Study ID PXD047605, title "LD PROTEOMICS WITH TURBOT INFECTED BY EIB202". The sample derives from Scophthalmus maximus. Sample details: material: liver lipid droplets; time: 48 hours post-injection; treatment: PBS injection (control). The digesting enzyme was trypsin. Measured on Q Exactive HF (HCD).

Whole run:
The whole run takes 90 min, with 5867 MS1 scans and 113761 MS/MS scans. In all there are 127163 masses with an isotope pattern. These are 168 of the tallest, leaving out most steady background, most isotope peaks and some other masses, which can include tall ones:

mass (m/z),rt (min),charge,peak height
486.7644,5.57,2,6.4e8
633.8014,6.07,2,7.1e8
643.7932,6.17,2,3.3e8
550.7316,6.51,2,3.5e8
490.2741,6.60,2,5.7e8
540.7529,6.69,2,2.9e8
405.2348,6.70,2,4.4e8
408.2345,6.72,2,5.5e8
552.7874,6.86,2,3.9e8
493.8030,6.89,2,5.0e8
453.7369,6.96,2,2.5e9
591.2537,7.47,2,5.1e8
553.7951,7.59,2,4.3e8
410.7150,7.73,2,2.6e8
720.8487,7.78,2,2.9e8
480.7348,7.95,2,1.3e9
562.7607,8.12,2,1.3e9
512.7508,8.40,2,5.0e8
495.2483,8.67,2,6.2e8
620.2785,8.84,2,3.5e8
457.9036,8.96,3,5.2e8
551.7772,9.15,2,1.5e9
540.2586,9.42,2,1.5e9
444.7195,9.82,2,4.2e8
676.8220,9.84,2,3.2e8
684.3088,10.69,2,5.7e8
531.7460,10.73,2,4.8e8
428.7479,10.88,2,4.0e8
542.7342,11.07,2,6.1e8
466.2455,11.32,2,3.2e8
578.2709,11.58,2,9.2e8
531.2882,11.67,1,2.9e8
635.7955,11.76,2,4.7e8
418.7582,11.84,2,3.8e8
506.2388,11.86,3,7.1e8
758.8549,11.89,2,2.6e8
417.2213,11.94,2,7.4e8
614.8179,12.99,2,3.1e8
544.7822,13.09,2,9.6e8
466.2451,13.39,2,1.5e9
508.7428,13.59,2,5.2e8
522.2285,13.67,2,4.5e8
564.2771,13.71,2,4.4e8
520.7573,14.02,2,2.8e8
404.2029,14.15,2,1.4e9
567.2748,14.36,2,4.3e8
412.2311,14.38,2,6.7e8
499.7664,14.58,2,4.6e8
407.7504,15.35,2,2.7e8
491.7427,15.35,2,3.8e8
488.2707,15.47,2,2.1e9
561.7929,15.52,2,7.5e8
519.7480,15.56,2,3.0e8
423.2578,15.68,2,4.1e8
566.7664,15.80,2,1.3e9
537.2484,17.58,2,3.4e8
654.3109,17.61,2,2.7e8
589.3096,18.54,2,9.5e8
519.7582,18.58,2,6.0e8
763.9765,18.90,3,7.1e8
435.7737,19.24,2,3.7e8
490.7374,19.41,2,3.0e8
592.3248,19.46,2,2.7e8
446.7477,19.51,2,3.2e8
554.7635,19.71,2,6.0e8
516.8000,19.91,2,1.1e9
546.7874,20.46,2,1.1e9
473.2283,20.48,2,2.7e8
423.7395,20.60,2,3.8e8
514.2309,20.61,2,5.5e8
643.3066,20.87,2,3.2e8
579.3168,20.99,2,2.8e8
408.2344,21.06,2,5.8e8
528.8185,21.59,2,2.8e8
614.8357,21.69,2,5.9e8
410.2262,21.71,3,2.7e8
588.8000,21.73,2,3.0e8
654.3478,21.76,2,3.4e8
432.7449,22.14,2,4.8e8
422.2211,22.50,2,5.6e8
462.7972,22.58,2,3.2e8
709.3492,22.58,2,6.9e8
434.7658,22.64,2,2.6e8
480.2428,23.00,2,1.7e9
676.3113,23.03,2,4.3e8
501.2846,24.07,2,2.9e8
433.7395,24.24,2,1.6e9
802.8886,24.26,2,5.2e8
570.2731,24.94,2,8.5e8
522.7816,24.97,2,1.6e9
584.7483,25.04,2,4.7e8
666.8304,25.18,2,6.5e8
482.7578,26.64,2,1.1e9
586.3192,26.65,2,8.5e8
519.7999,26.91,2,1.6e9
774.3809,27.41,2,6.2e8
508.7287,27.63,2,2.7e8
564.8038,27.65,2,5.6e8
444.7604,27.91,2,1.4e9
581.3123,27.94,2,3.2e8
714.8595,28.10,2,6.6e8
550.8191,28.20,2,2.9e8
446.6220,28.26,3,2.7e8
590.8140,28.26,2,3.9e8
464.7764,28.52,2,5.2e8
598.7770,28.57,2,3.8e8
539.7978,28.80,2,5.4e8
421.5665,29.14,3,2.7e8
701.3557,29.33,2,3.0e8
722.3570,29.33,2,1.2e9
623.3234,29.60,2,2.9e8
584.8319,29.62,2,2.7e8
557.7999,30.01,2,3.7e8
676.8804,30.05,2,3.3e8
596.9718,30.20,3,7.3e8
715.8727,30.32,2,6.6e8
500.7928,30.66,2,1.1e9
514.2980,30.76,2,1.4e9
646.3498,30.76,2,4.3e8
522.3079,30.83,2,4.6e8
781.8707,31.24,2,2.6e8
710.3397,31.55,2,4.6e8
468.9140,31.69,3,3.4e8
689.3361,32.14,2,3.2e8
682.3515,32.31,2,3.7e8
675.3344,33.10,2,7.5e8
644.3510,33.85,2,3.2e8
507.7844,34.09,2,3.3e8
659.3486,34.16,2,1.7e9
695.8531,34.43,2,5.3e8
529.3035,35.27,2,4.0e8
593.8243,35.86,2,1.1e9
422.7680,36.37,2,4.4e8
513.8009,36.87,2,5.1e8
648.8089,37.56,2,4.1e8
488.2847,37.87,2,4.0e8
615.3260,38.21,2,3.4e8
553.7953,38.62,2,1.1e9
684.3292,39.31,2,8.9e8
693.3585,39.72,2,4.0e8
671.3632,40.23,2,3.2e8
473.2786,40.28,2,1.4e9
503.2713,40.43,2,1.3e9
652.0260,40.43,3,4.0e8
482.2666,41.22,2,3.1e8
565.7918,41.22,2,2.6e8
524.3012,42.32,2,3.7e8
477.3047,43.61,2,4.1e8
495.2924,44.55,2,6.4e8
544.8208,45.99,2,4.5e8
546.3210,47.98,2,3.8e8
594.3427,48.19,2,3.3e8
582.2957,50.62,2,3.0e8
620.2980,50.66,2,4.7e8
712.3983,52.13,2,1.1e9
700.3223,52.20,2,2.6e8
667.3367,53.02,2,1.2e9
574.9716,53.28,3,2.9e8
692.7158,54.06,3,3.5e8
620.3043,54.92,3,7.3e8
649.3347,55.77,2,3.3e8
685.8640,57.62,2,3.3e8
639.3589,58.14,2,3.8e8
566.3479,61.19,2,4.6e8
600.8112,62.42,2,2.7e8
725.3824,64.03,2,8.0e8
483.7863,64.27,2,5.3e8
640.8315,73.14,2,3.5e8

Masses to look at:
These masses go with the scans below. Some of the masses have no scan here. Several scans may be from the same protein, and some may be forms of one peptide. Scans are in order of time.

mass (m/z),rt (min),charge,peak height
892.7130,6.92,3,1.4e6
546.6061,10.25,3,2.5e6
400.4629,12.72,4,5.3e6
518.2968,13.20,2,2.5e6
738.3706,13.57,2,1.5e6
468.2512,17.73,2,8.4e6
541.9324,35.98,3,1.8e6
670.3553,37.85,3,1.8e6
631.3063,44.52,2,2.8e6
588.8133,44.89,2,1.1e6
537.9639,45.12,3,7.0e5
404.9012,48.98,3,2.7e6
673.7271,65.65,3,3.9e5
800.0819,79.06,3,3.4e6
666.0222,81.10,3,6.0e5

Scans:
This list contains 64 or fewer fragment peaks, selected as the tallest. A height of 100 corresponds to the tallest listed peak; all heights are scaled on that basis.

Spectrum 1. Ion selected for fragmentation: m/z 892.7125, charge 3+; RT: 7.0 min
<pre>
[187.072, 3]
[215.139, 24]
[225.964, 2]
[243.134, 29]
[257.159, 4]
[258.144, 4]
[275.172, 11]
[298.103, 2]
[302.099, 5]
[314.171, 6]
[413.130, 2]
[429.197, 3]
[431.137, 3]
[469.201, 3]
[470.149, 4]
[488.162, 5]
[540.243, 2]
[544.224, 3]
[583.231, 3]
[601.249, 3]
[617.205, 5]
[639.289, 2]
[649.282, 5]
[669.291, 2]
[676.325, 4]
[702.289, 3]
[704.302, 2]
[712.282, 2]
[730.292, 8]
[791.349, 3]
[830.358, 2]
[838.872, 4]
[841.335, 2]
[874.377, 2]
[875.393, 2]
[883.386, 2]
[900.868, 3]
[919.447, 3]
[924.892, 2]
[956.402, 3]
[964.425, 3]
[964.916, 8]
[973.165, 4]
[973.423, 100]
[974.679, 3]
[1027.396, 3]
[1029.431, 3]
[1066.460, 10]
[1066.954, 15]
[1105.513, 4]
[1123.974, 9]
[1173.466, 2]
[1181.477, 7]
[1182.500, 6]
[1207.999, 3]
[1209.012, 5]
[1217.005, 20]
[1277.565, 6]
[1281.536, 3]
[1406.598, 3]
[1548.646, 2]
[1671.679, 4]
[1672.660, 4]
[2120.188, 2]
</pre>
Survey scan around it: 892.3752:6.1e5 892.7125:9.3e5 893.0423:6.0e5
Labelled peaks: {"y2+ +QK": 275.172, "y6+": 676.325, "y7+ +D": 791.349, "y8+ +K": 919.447, "y10+ +AD": 1105.513, "y12+ +GD": 1277.565, "y12++": 639.289, "y13+ +E": 1406.598, "y16++ +QAA": 838.872, "y18++ +GD": 924.892, "y19++ +P": 973.423, "y21++ +GE": 1066.460, "y22++ +D": 1123.974, "y23++ +D": 1181.477, "y24++ +A": 1217.005, "y25++ +E": 1281.536, "b2+ +IE": 243.134, "b3+ +A": 314.171, "b4+ +D": 429.197, "b5+ +D": 544.224, "b6+ +G": 601.249, "b7+ +E": 730.292, "y2-H2O+": 257.159, "y2-NH3+": 258.144, "y16-NH3++": 830.358, "y19-H2O++": 964.425, "y19-NH3++": 964.916, "y20-NH3++": 1029.431, "y24-H2O++": 1207.999, "b6-H2O+": 583.231, "b7-H2O+": 712.282, "a2+": 215.139, "internal AD": 187.072, "internal ADD": 302.099, "internal PGDQA": 469.201, "internal PGDQAA": 540.243, "y21++ isotope": 1066.954}
What it could be:
- IEADDGEPGDQAAEGDADKDTNADQK isolated at M+1 - 0.99
Source protein: Heterogeneous nuclear ribonucleoprotein U (F2P81_023771, A0A6A4RVH6)

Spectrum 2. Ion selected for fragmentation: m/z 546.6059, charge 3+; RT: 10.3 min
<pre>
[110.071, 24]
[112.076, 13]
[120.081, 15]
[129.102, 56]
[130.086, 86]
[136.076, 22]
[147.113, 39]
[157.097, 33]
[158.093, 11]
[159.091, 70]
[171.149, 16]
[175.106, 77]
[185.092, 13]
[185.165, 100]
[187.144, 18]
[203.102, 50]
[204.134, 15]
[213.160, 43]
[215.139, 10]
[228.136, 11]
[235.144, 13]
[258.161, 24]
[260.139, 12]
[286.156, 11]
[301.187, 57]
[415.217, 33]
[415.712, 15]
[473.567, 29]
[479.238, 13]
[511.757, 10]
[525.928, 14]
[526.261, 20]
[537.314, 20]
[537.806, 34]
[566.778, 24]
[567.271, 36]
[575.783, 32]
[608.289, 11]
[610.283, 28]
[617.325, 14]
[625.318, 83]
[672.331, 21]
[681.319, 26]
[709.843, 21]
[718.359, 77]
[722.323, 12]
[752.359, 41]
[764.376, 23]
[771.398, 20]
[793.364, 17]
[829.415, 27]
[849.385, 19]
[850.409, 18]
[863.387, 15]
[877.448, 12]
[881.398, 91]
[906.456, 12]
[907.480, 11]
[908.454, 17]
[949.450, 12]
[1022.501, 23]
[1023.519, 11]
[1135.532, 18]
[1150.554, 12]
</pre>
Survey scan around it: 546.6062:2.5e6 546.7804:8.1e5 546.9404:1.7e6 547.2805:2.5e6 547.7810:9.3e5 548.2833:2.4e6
Labelled peaks: {"y1+ +K": 147.113, "y2+ +G": 204.134, "y3+ +P": 301.187, "y6+ +QEN": 672.331, "y7+ +V": 771.398, "y8+ +H": 908.454, "y9+ +N": 1022.501, "y9++": 511.757, "y10+ +Q": 1150.554, "y10++": 575.783, "y11++ +V": 625.318, "y12++ +W": 718.359, "y12+++": 479.238, "b2+ +TT": 203.102, "y1-H2O+": 129.102, "y1-NH3+": 130.086, "y5-H2O+": 526.261, "y10-H2O++": 566.778, "y10-NH3++": 567.271, "y12-NH3++": 709.843, "b2-H2O+": 185.092, "b8-NH3+": 949.450, "a2+": 175.106, "internal VQ": 228.136, "internal WV-CO": 258.161, "internal WV": 286.156, "immonium H": 110.071, "immonium W": 159.091}
What it could be:
- TTWVQNHVQENPGK - 0.99
Source protein: Heterogeneous nuclear ribonucleoprotein U (F2P81_023771, A0A6A4RVH6)

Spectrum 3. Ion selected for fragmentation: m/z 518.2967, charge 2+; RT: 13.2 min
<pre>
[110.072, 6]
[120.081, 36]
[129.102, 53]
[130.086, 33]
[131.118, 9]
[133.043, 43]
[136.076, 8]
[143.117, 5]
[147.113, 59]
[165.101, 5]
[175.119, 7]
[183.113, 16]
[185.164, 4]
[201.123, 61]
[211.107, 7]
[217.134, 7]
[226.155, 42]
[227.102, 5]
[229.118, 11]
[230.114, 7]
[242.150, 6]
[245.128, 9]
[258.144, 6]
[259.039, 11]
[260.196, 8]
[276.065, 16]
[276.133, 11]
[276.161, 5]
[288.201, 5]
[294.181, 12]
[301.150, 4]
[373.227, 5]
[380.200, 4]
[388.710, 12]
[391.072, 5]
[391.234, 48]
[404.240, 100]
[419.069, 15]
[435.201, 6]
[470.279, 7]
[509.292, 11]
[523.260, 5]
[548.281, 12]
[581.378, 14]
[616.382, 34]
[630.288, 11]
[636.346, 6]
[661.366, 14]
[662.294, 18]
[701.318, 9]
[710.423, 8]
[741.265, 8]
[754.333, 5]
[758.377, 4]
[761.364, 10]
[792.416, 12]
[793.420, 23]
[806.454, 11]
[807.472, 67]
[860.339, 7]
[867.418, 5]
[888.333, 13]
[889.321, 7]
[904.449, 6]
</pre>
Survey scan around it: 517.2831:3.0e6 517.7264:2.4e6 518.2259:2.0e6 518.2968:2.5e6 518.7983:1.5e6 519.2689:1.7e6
Labelled peaks: {"y1+ +K": 147.113, "y2+ +L": 260.196, "y5+ +HAL": 581.378, "y6+ +E": 710.423, "y7+ +P": 807.472, "y7++": 404.240, "b2+ +EV": 229.118, "y1-H2O+": 129.102, "y1-NH3+": 130.086, "b2-H2O+": 211.107, "b7-H2O+": 758.377, "a2+": 201.123, "prec-H2O++": 509.292, "internal PEHA": 435.201, "internal PEHAL": 548.281, "internal PEHALL": 661.366, "immonium H": 110.072}
What it could be:
- EVPEHALLK - 0.99
Source protein: Heterogeneous nuclear ribonucleoprotein U (F2P81_023771, A0A6A4RVH6)
Another precursor seems to contribute: TQAVIGQYR [z=2] - y1+ 175.119, b2+ 230.114, b3+ 301.150, y4+ 523.260, y5+ 636.346, y7+ 806.454

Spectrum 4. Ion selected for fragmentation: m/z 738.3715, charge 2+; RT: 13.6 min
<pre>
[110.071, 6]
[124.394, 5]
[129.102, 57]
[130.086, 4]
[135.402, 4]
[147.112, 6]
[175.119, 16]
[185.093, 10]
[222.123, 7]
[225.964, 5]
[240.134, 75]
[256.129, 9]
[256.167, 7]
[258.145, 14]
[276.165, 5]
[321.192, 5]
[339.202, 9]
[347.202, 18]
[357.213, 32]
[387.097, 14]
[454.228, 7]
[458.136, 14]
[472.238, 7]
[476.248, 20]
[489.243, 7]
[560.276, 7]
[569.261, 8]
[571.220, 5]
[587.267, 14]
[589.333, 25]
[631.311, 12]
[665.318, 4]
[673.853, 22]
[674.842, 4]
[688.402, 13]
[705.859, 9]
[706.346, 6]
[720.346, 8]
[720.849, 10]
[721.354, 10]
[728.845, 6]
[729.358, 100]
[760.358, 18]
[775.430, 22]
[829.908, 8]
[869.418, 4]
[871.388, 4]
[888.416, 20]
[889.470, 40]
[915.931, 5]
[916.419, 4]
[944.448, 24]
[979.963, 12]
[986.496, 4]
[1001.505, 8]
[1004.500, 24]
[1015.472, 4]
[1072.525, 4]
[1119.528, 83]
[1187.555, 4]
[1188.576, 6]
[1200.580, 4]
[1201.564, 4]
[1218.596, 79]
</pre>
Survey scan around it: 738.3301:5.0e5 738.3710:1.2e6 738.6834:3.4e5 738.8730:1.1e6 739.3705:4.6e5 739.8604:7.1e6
Labelled peaks: {"y1+ +R": 175.119, "y2+ +T": 276.165, "y3+ +A": 347.202, "y4+ +E": 476.248, "y5+ +L": 589.333, "y6+ +V": 688.402, "y7+ +S": 775.430, "y8+ +N": 889.470, "y9+ +D": 1004.500, "y10+ +D": 1119.528, "y10++": 560.276, "y11+ +V": 1218.596, "y12++ +K": 673.853, "b2+ +EK": 258.145, "b3+ +V": 357.213, "b4+ +D": 472.238, "b5+ +D": 587.267, "b11+": 1200.580, "y9-H2O+": 986.496, "y11-NH3+": 1201.564, "b2-H2O+": 240.134, "b3-H2O+": 339.202, "b4-H2O+": 454.228, "b5-H2O+": 569.261, "prec-H2O++": 729.358}
What it could be:
- EKVDDNSVLEATR - 0.99
Source protein: Uncharacterized protein (F2P81_015621, A0A6A4S777)
Another precursor seems to contribute: QC[Carbamidomethyl]DALQEAAGGAER [z=2] - y5+ 489.243, y7+ 631.311, y8+ 760.358, y9+ 888.416, y10+ 1001.505

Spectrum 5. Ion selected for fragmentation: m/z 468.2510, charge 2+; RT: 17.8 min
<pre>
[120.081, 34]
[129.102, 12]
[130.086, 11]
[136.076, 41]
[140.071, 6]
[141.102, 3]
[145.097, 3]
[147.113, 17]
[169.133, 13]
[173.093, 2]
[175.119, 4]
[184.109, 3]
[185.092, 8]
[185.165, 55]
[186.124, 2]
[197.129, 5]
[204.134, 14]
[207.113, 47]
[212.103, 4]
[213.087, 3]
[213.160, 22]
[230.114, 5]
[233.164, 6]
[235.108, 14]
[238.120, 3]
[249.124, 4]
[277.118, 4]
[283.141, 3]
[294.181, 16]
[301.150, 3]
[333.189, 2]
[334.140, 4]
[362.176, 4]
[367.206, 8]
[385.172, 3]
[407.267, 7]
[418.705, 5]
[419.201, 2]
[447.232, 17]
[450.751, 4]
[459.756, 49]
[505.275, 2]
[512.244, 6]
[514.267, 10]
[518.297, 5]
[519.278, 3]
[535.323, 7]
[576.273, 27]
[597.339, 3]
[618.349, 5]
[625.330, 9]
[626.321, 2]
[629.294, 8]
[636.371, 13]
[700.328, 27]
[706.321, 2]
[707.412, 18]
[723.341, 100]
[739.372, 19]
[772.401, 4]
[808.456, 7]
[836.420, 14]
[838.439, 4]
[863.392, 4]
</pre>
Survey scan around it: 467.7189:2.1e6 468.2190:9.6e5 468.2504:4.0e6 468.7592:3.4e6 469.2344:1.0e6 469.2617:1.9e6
Labelled peaks: {"y1+ +R": 175.119, "y3+ +TG": 333.189, "y4+ +N": 447.232, "y5+ +E": 576.273, "y6+ +F": 723.341, "y6++": 362.176, "y7+ +L": 836.420, "b2+ +VL": 213.160, "y6-NH3+": 706.321, "a2+": 185.165, "immonium F": 120.081}
What it could be:
- VLFENTGR - 0.99
Source protein: AP-1 complex subunit mu-1 (ap1m1, A0A8D3D991)
Another precursor seems to contribute: QTATQLFK [z=2] - y1+ 147.113, b2+ 230.114, y2+ 294.181, b3+ 301.150, y3+ 407.267, y4+ 535.323, y5+ 636.371, y6+ 707.412, y7+ 808.456

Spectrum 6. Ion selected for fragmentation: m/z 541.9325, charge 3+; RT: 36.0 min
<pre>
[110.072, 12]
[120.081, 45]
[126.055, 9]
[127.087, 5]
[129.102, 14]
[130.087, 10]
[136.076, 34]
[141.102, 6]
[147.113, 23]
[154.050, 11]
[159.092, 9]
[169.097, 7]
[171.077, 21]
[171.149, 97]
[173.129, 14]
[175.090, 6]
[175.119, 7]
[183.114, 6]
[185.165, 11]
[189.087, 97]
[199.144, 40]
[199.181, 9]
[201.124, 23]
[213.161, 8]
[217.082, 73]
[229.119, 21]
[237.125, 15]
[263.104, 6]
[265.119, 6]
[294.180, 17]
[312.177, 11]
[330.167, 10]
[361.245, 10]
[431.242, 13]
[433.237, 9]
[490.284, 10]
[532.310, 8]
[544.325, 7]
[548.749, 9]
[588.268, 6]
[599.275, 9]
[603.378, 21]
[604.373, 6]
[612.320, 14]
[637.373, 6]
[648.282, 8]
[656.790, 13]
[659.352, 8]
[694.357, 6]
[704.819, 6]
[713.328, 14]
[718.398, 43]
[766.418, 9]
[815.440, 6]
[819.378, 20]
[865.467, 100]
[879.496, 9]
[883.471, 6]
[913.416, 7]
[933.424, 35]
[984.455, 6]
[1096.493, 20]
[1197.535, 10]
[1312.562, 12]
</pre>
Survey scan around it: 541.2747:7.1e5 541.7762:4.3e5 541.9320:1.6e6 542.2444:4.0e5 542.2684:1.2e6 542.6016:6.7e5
Labelled peaks: {"y1+ +K": 147.113, "y2+ +F": 294.180, "y3+ +H": 431.242, "y4+ +L": 544.325, "y5+ +D": 659.352, "y6+ +C[Carbamidomethyl]": 819.378, "y7+ +N": 933.424, "y8+ +Y": 1096.493, "y8++": 548.749, "y9+ +T": 1197.535, "y9++": 599.275, "y10+ +D": 1312.562, "y10++": 656.790, "y11++ +L": 713.328, "b2+ +VV": 199.144, "y1-H2O+": 129.102, "y1-NH3+": 130.087, "y11-NH3++": 704.819, "a2+": 171.149, "internal VL-CO": 185.165, "internal DT-CO": 189.087, "internal LD-CO": 201.124, "internal VL": 213.161, "internal DT": 217.082, "internal LD": 229.119, "internal TY-CO": 237.125, "internal TY": 265.119, "internal LDT": 330.167, "immonium H": 110.072, "immonium F": 120.081, "immonium Y": 136.076}
What it could be:
- VVLDTYNC[Carbamidomethyl]DLHFK - 0.99
Source protein: Heterogeneous nuclear ribonucleoprotein U (F2P81_023771, A0A6A4RVH6)

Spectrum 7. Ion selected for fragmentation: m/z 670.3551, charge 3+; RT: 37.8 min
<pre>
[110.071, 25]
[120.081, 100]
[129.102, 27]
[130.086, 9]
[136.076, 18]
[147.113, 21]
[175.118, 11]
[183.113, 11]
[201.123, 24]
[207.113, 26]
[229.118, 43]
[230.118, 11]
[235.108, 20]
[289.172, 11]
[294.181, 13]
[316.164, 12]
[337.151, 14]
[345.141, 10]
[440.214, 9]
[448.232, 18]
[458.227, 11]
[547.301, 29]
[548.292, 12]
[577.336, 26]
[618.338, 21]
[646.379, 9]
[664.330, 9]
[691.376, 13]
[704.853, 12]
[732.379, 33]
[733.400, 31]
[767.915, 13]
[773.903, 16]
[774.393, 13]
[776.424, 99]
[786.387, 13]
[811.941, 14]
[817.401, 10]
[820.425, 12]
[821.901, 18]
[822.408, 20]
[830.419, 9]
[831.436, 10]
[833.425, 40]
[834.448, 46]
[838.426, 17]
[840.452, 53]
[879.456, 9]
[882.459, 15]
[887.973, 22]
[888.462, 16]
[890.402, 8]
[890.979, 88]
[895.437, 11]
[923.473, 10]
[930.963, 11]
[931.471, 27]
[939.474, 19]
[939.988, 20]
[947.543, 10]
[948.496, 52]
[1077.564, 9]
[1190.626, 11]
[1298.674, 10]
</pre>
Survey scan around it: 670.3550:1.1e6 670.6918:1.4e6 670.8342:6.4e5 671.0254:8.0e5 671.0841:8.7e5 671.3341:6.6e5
Labelled peaks: {"y1+ +R": 175.118, "y3+ +SW": 448.232, "y4+ +V": 547.301, "y5+ +A": 618.338, "y6+ +N": 732.379, "y7+ +T": 833.425, "y12+": 1298.674, "y14++ +PR": 776.424, "y15++ +A": 811.941, "y16++ +G": 840.452, "y17++ +T": 890.979, "y18++ +D": 948.496, "b2+ +LD": 229.118, "b5+ +TGA": 458.227, "b11+": 1077.564, "y14-NH3++": 767.915, "y16-H2O++": 831.436, "y17-NH3++": 882.459, "y18-H2O++": 939.474, "y18-NH3++": 939.988, "b5-H2O+": 440.214, "b9-NH3+": 888.462, "a2+": 201.123, "internal DTGA": 345.141}
What it could be:
- LDTGAPRPPATVTNAVSWR - 0.99
Source protein: AP-1 complex subunit mu-1 (ap1m1, A0A8D3D991)

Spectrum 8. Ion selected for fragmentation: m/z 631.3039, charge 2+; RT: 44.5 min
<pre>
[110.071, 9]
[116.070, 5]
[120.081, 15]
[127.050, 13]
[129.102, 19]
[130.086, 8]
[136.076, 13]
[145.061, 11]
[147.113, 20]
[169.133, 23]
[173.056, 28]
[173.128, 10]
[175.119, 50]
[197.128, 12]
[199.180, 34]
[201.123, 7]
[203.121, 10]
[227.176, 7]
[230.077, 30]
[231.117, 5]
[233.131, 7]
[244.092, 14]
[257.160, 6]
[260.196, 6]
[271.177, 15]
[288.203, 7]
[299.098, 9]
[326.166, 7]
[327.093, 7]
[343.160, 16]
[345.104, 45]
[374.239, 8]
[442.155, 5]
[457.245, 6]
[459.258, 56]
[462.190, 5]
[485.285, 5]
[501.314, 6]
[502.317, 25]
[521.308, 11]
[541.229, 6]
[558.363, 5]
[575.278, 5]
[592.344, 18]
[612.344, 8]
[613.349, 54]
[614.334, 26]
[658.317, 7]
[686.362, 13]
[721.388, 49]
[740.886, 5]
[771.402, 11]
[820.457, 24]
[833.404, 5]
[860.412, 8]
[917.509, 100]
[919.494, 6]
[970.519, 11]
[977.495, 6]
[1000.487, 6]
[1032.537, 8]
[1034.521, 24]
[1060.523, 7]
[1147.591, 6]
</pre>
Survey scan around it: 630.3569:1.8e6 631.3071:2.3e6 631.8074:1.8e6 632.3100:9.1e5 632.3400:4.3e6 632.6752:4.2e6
Labelled peaks: {"y1+ +K": 147.113, "y2+ +I": 260.196, "y3+ +N": 374.239, "y4+ +F": 521.308, "y5+ +A": 592.344, "y6+ +E": 721.388, "y7+ +V": 820.457, "y8+ +P": 917.509, "y8++": 459.258, "y9+ +D": 1032.537, "b2+ +N[Deamidated]G": 173.056, "b3+ +G": 230.077, "b4+ +D": 345.104, "b5+ +P": 442.155, "b6+ +V": 541.229, "y1-H2O+": 129.102, "y1-NH3+": 130.086, "b4-H2O+": 327.093, "a2+": 145.061, "internal PV-CO": 169.133, "internal PV": 197.128, "internal PVEAFN": 658.317, "immonium F": 120.081}
What it could be:
- N[Deamidated]GGDPVEAFNIK - 0.99
Source protein: Heterogeneous nuclear ribonucleoprotein U (F2P81_023771, A0A6A4RVH6)

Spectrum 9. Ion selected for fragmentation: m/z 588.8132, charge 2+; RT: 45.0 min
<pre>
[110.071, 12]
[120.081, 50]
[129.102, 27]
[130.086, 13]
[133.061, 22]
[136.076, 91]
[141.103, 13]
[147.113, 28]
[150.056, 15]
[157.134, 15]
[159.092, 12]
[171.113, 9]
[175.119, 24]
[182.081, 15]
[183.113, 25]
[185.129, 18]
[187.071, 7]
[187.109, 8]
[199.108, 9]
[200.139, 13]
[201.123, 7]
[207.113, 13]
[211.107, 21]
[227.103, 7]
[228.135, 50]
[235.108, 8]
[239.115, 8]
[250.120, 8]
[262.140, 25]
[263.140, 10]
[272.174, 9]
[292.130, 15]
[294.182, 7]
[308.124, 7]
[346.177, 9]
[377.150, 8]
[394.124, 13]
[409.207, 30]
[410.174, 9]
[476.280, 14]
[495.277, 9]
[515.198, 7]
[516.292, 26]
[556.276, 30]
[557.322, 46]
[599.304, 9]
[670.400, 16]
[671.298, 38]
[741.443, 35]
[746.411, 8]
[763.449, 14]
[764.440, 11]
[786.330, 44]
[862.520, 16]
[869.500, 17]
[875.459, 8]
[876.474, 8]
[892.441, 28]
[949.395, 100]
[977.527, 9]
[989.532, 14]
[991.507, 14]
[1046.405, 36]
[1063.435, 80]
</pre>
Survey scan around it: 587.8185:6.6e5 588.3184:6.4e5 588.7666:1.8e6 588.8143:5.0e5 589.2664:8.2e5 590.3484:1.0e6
Labelled peaks: {"y1+ +R": 175.119, "y4+ +PWV": 557.322, "y5+ +L": 670.400, "y6+ +A": 741.443, "y7+ +Q": 869.500, "b3+ +SGY": 308.124, "immonium Y": 136.076, "immonium W": 159.092}
What it could be:
- SGYQALPWVR - 0.85
Source protein: AP-1 complex subunit mu-1 (ap1m1, A0A8D3D991)
Another precursor seems to contribute: INYDDFFDK [z=2] - y1+ 147.113, b2+ 228.135, y2+ 262.140, y3+ 409.207, y4+ 556.276, y6+ 786.330, y7+ 949.395, y8+ 1063.435

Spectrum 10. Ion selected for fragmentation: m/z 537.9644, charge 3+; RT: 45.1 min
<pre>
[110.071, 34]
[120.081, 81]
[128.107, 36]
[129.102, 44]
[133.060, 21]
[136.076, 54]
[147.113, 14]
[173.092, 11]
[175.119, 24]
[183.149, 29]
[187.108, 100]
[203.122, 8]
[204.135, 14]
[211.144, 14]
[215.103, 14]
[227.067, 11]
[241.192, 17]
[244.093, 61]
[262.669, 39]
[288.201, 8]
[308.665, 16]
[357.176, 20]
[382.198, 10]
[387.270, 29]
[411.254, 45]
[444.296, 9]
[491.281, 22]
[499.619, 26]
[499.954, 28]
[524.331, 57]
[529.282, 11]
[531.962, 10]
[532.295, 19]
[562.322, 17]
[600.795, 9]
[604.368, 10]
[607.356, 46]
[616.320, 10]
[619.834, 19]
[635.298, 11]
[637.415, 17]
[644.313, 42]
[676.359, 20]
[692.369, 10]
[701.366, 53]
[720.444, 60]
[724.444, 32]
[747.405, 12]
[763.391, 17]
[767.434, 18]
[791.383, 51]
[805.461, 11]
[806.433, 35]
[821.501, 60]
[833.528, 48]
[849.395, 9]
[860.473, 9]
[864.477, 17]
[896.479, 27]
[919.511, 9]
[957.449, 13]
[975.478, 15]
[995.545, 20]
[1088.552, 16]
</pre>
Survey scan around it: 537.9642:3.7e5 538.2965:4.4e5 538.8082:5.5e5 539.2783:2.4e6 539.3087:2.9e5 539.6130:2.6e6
Labelled peaks: {"y1+ +R": 175.119, "y2+ +I": 288.201, "y3+ +V": 387.270, "y4+ +H": 524.331, "y4++": 262.669, "y5+ +L": 637.415, "y6+ +S": 724.444, "y7+ +P": 821.501, "y7++": 411.254, "y12+++": 499.619, "b2+ +DQ": 244.093, "b5+ +RPF": 644.313, "b6+ +F": 791.383, "b9+ +PSL": 1088.552, "b2-NH3+": 227.067, "b8-H2O+": 957.449, "a5+": 616.320, "a6+": 763.391, "prec-H2O+++": 531.962, "immonium H": 110.071, "immonium F": 120.081, "y12+++ isotope": 499.954}
What it could be:
- DQRPFFPSLHVIR - 0.99
Source protein: SEC24 homolog A, COPII coat complex component (SEC24A, A0A8D3A2R0)

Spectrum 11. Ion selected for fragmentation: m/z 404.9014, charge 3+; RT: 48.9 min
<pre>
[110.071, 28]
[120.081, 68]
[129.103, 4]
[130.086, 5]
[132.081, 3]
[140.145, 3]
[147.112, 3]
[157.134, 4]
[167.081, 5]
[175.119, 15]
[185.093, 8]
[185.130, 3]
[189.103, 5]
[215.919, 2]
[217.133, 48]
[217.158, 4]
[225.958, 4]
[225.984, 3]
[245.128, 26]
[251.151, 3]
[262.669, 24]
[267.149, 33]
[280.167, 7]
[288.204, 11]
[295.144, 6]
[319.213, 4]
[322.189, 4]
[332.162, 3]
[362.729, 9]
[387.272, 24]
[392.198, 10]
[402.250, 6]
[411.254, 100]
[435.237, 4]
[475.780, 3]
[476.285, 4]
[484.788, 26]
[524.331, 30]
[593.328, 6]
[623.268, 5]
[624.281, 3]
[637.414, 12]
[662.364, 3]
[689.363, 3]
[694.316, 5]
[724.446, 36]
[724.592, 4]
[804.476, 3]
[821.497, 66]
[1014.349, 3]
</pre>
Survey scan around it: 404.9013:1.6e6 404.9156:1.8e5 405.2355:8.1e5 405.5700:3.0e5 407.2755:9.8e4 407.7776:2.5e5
Compared with scan 10, the neutral mass is about 399.19 Da lighter. Recurring here: scan 10's y2+, y3+, y4+, y4++, y5+, y6+, y7+ and y7++. Moved by the same mass: that scan's b5+ to 245.128 (b2+ here), b6+ to 392.198 (b3+ here), b9+ to 689.363 (b6+ here).
Labelled peaks: {"y1+ +R": 175.119, "y2+ +I": 288.204, "y3+ +V": 387.272, "y4+ +H": 524.331, "y4++": 262.669, "y5+ +L": 637.414, "y5++": 319.213, "y6+ +S": 724.446, "y6++": 362.729, "y7+ +P": 821.497, "y7++": 411.254, "y8++ +F": 484.788, "b2+ +PF": 245.128, "b3+ +F": 392.198, "b6+ +PSL": 689.363, "y7-NH3+": 804.476, "y7-H2O++": 402.250, "y8-H2O++": 475.780, "a2+": 217.133, "internal PS-H2O": 167.081, "internal PS": 185.093, "internal LH": 251.151, "internal FF-CO": 267.149, "internal FF": 295.144, "internal FPS": 332.162, "internal PSLH": 435.237, "immonium H": 110.071, "immonium F": 120.081}
What it could be:
- PFFPSLHVIR - 0.99
Source protein: SEC24 homolog A, COPII coat complex component (SEC24A, A0A8D3A2R0)

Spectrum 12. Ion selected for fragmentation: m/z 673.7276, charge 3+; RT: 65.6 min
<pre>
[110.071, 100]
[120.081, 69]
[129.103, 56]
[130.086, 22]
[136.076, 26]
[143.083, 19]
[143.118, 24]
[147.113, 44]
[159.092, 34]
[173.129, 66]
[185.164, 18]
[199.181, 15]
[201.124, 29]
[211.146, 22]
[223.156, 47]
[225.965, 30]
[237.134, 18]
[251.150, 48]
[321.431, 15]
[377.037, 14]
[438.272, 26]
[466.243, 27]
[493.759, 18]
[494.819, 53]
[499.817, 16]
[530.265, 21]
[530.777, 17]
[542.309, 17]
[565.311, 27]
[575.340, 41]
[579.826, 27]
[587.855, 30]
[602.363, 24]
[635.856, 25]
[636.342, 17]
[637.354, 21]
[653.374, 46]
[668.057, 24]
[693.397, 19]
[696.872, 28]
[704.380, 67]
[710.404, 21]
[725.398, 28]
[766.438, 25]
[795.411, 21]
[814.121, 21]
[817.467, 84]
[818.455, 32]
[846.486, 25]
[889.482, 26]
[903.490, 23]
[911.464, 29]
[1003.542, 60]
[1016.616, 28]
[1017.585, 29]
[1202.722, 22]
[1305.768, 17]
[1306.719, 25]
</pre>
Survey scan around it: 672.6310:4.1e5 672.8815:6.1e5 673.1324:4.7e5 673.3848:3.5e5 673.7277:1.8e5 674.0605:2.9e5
Labelled peaks: {"y1+ +K": 147.113, "y5+": 575.340, "y6+ +E": 704.380, "y7+ +I": 817.467, "y8+ +W": 1003.542, "b4+": 466.243, "b5+ +V": 565.311, "b6+ +K": 693.397, "b9+ +PLI": 1016.616, "b10+ +W": 1202.722, "b13++ +IES": 766.438, "y1-H2O+": 129.103, "y1-NH3+": 130.086, "y8-NH3++": 493.759, "b9-H2O++": 499.817, "prec-NH3+++": 668.057, "immonium H": 110.071, "immonium W": 159.092}
What it could be:
- INTHVKPLIWIESVIEK - 0.50
- LNTHVKPLIWIESVIEK - 0.50
Mass alone cannot separate the I and L versions.
Source protein: AP-1 complex subunit mu-1 (ap1m1, A0A8D3D991)

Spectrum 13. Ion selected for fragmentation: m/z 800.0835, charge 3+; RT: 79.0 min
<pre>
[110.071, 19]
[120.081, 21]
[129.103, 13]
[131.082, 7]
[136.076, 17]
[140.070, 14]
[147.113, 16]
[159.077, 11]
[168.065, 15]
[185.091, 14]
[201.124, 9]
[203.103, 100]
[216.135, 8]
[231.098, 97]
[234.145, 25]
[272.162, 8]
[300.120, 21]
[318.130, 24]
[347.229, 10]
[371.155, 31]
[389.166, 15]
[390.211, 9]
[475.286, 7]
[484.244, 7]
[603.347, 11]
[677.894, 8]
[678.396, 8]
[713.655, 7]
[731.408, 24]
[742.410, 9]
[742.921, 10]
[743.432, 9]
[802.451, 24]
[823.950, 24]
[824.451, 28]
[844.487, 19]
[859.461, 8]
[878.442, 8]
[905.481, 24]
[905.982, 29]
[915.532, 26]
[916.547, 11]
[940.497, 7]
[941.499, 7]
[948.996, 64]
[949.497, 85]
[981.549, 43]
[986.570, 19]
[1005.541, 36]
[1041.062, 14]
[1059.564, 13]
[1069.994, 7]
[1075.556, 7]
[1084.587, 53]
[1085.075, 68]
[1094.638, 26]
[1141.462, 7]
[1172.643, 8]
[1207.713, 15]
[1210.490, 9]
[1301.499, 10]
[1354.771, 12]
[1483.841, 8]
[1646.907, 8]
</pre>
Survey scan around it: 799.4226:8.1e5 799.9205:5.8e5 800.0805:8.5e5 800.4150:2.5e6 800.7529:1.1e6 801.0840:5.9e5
Labelled peaks: {"y1+ +K": 147.113, "y2+ +S": 234.145, "y3+ +I": 347.229, "y4+ +Q": 475.286, "y5+ +Q": 603.347, "y6+ +Q": 731.408, "y7+ +L": 844.487, "y8+ +H": 981.549, "y9+ +L": 1094.638, "y10+ +L": 1207.713, "y11+ +F": 1354.771, "y11++": 677.894, "y12+ +E": 1483.841, "y12++": 742.410, "y13+ +Y": 1646.907, "y13++": 823.950, "y14++ +Y": 905.481, "y15++ +S": 948.996, "y16++ +L": 1005.541, "y17++ +A": 1041.062, "y18++ +S": 1084.587, "b2+ +TE": 231.098, "b3+ +S": 318.130, "b4+ +A": 389.166, "y1-H2O+": 129.103, "y2-H2O+": 216.135, "y18-H2O++": 1075.556, "b3-H2O+": 300.120, "b4-H2O+": 371.155, "b5-H2O+": 484.244, "a2+": 203.103, "internal SA-CO": 131.082, "internal SA": 159.077, "internal LS": 201.124, "internal SAL": 272.162, "immonium H": 110.071, "immonium F": 120.081, "immonium Y": 136.076, "y11++ isotope": 678.396, "y13++ isotope": 824.451, "y14++ isotope": 905.982, "y15++ isotope": 949.497}
What it could be:
- TESALSYYEFLLHLQQQISK - 0.99
Source protein: SEC24 homolog A, COPII coat complex component (SEC24A, A0A8D3A2R0)

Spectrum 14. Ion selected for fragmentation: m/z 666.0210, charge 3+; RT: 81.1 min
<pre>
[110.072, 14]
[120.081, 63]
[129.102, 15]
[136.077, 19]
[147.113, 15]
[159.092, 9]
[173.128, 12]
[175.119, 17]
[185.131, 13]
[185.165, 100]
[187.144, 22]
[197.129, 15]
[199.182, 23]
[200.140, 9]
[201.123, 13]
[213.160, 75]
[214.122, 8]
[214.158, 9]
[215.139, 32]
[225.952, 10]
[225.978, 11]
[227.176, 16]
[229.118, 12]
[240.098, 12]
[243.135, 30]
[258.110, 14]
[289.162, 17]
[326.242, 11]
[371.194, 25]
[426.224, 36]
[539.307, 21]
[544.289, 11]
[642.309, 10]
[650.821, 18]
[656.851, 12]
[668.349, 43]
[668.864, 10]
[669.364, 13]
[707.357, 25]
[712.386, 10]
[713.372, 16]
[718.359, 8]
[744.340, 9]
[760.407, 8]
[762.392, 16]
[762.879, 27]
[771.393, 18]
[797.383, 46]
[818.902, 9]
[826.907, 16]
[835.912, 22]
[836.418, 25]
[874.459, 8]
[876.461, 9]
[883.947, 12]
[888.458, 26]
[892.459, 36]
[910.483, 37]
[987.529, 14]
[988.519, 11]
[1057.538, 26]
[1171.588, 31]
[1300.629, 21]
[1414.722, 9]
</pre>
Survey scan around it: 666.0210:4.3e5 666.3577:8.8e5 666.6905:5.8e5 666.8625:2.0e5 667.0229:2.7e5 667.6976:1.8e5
Labelled peaks: {"y1+ +R": 175.119, "y2+ +N": 289.162, "y3+ +H": 426.224, "y4+ +I": 539.307, "y5+ +E": 668.349, "y6+ +E": 797.383, "y7+ +L": 910.483, "y8+ +F": 1057.538, "y9+ +N": 1171.588, "y10+ +E": 1300.629, "y10++": 650.821, "y11++ +L": 707.357, "y12++ +Q": 771.393, "y13++ +E": 835.912, "y14++ +I": 892.459, "b2+ +VL": 213.160, "b3+ +I": 326.242, "y10-NH3++": 642.309, "y12-H2O++": 762.392, "y12-NH3++": 762.879, "y13-H2O++": 826.907, "y14-NH3++": 883.947, "a2+": 185.165, "internal LI-CO": 199.182, "internal IE-CO": 215.139, "internal LI": 227.176, "internal EQ-H2O": 240.098, "internal IE": 243.135, "internal EQ": 258.110, "internal IEQ": 371.194, "immonium H": 110.072, "immonium F": 120.081, "y13++ isotope": 836.418}
What it could be:
- VLIEQLENFLEEIHNR - 0.99
Source protein: Integrator complex subunit 6 (ints6, A0A8D2ZXV8)

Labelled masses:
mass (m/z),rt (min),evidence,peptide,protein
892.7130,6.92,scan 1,IEADDGEPGDQAAEGDADKDTNADQK isolated at M+1,Heterogeneous nuclear ribonucleoprotein U (A0A6A4RVH6)
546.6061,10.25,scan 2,TTWVQNHVQENPGK,Heterogeneous nuclear ribonucleoprotein U (A0A6A4RVH6)
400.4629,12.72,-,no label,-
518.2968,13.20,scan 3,EVPEHALLK,Heterogeneous nuclear ribonucleoprotein U (A0A6A4RVH6)
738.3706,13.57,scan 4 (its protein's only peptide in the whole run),EKVDDNSVLEATR,Uncharacterized protein (A0A6A4S777) (rests on one peptide)
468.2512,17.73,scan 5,VLFENTGR,ap1m1
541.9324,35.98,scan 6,VVLDTYNC[Carbamidomethyl]DLHFK,Heterogeneous nuclear ribonucleoprotein U (A0A6A4RVH6)
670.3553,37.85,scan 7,LDTGAPRPPATVTNAVSWR,ap1m1
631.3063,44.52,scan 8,N[Deamidated]GGDPVEAFNIK,Heterogeneous nuclear ribonucleoprotein U (A0A6A4RVH6)
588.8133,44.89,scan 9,SGYQALPWVR,ap1m1
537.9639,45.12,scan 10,DQRPFFPSLHVIR,SEC24A
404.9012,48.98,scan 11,PFFPSLHVIR,SEC24A
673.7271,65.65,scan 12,INTHVKPLIWIESVIEK (I or L uncertain),ap1m1
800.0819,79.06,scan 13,TESALSYYEFLLHLQQQISK,SEC24A
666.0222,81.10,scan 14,VLIEQLENFLEEIHNR,ints6

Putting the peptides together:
- Scans 1, 2, 3, 6 and 8: 5 peptides of Heterogeneous nuclear ribonucleoprotein U (F2P81_023771, A0A6A4RVH6). These scans cover residues 168-193, 242-254, 378-389, 465-478 and 581-589 of its 849 residues.
- Scans 5, 7, 9 and 12: 4 peptides of AP-1 complex subunit mu-1 (ap1m1, A0A8D3D991). These scans cover residues 160-178, 236-243, 287-303 and 419-428 of its 441 residues.
- Scans 10, 11 and 13: 3 peptides of SEC24 homolog A, COPII coat complex component (SEC24A, A0A8D3A2R0). These scans cover residues 1100-1112 and 1130-1149 of its 1149 residues.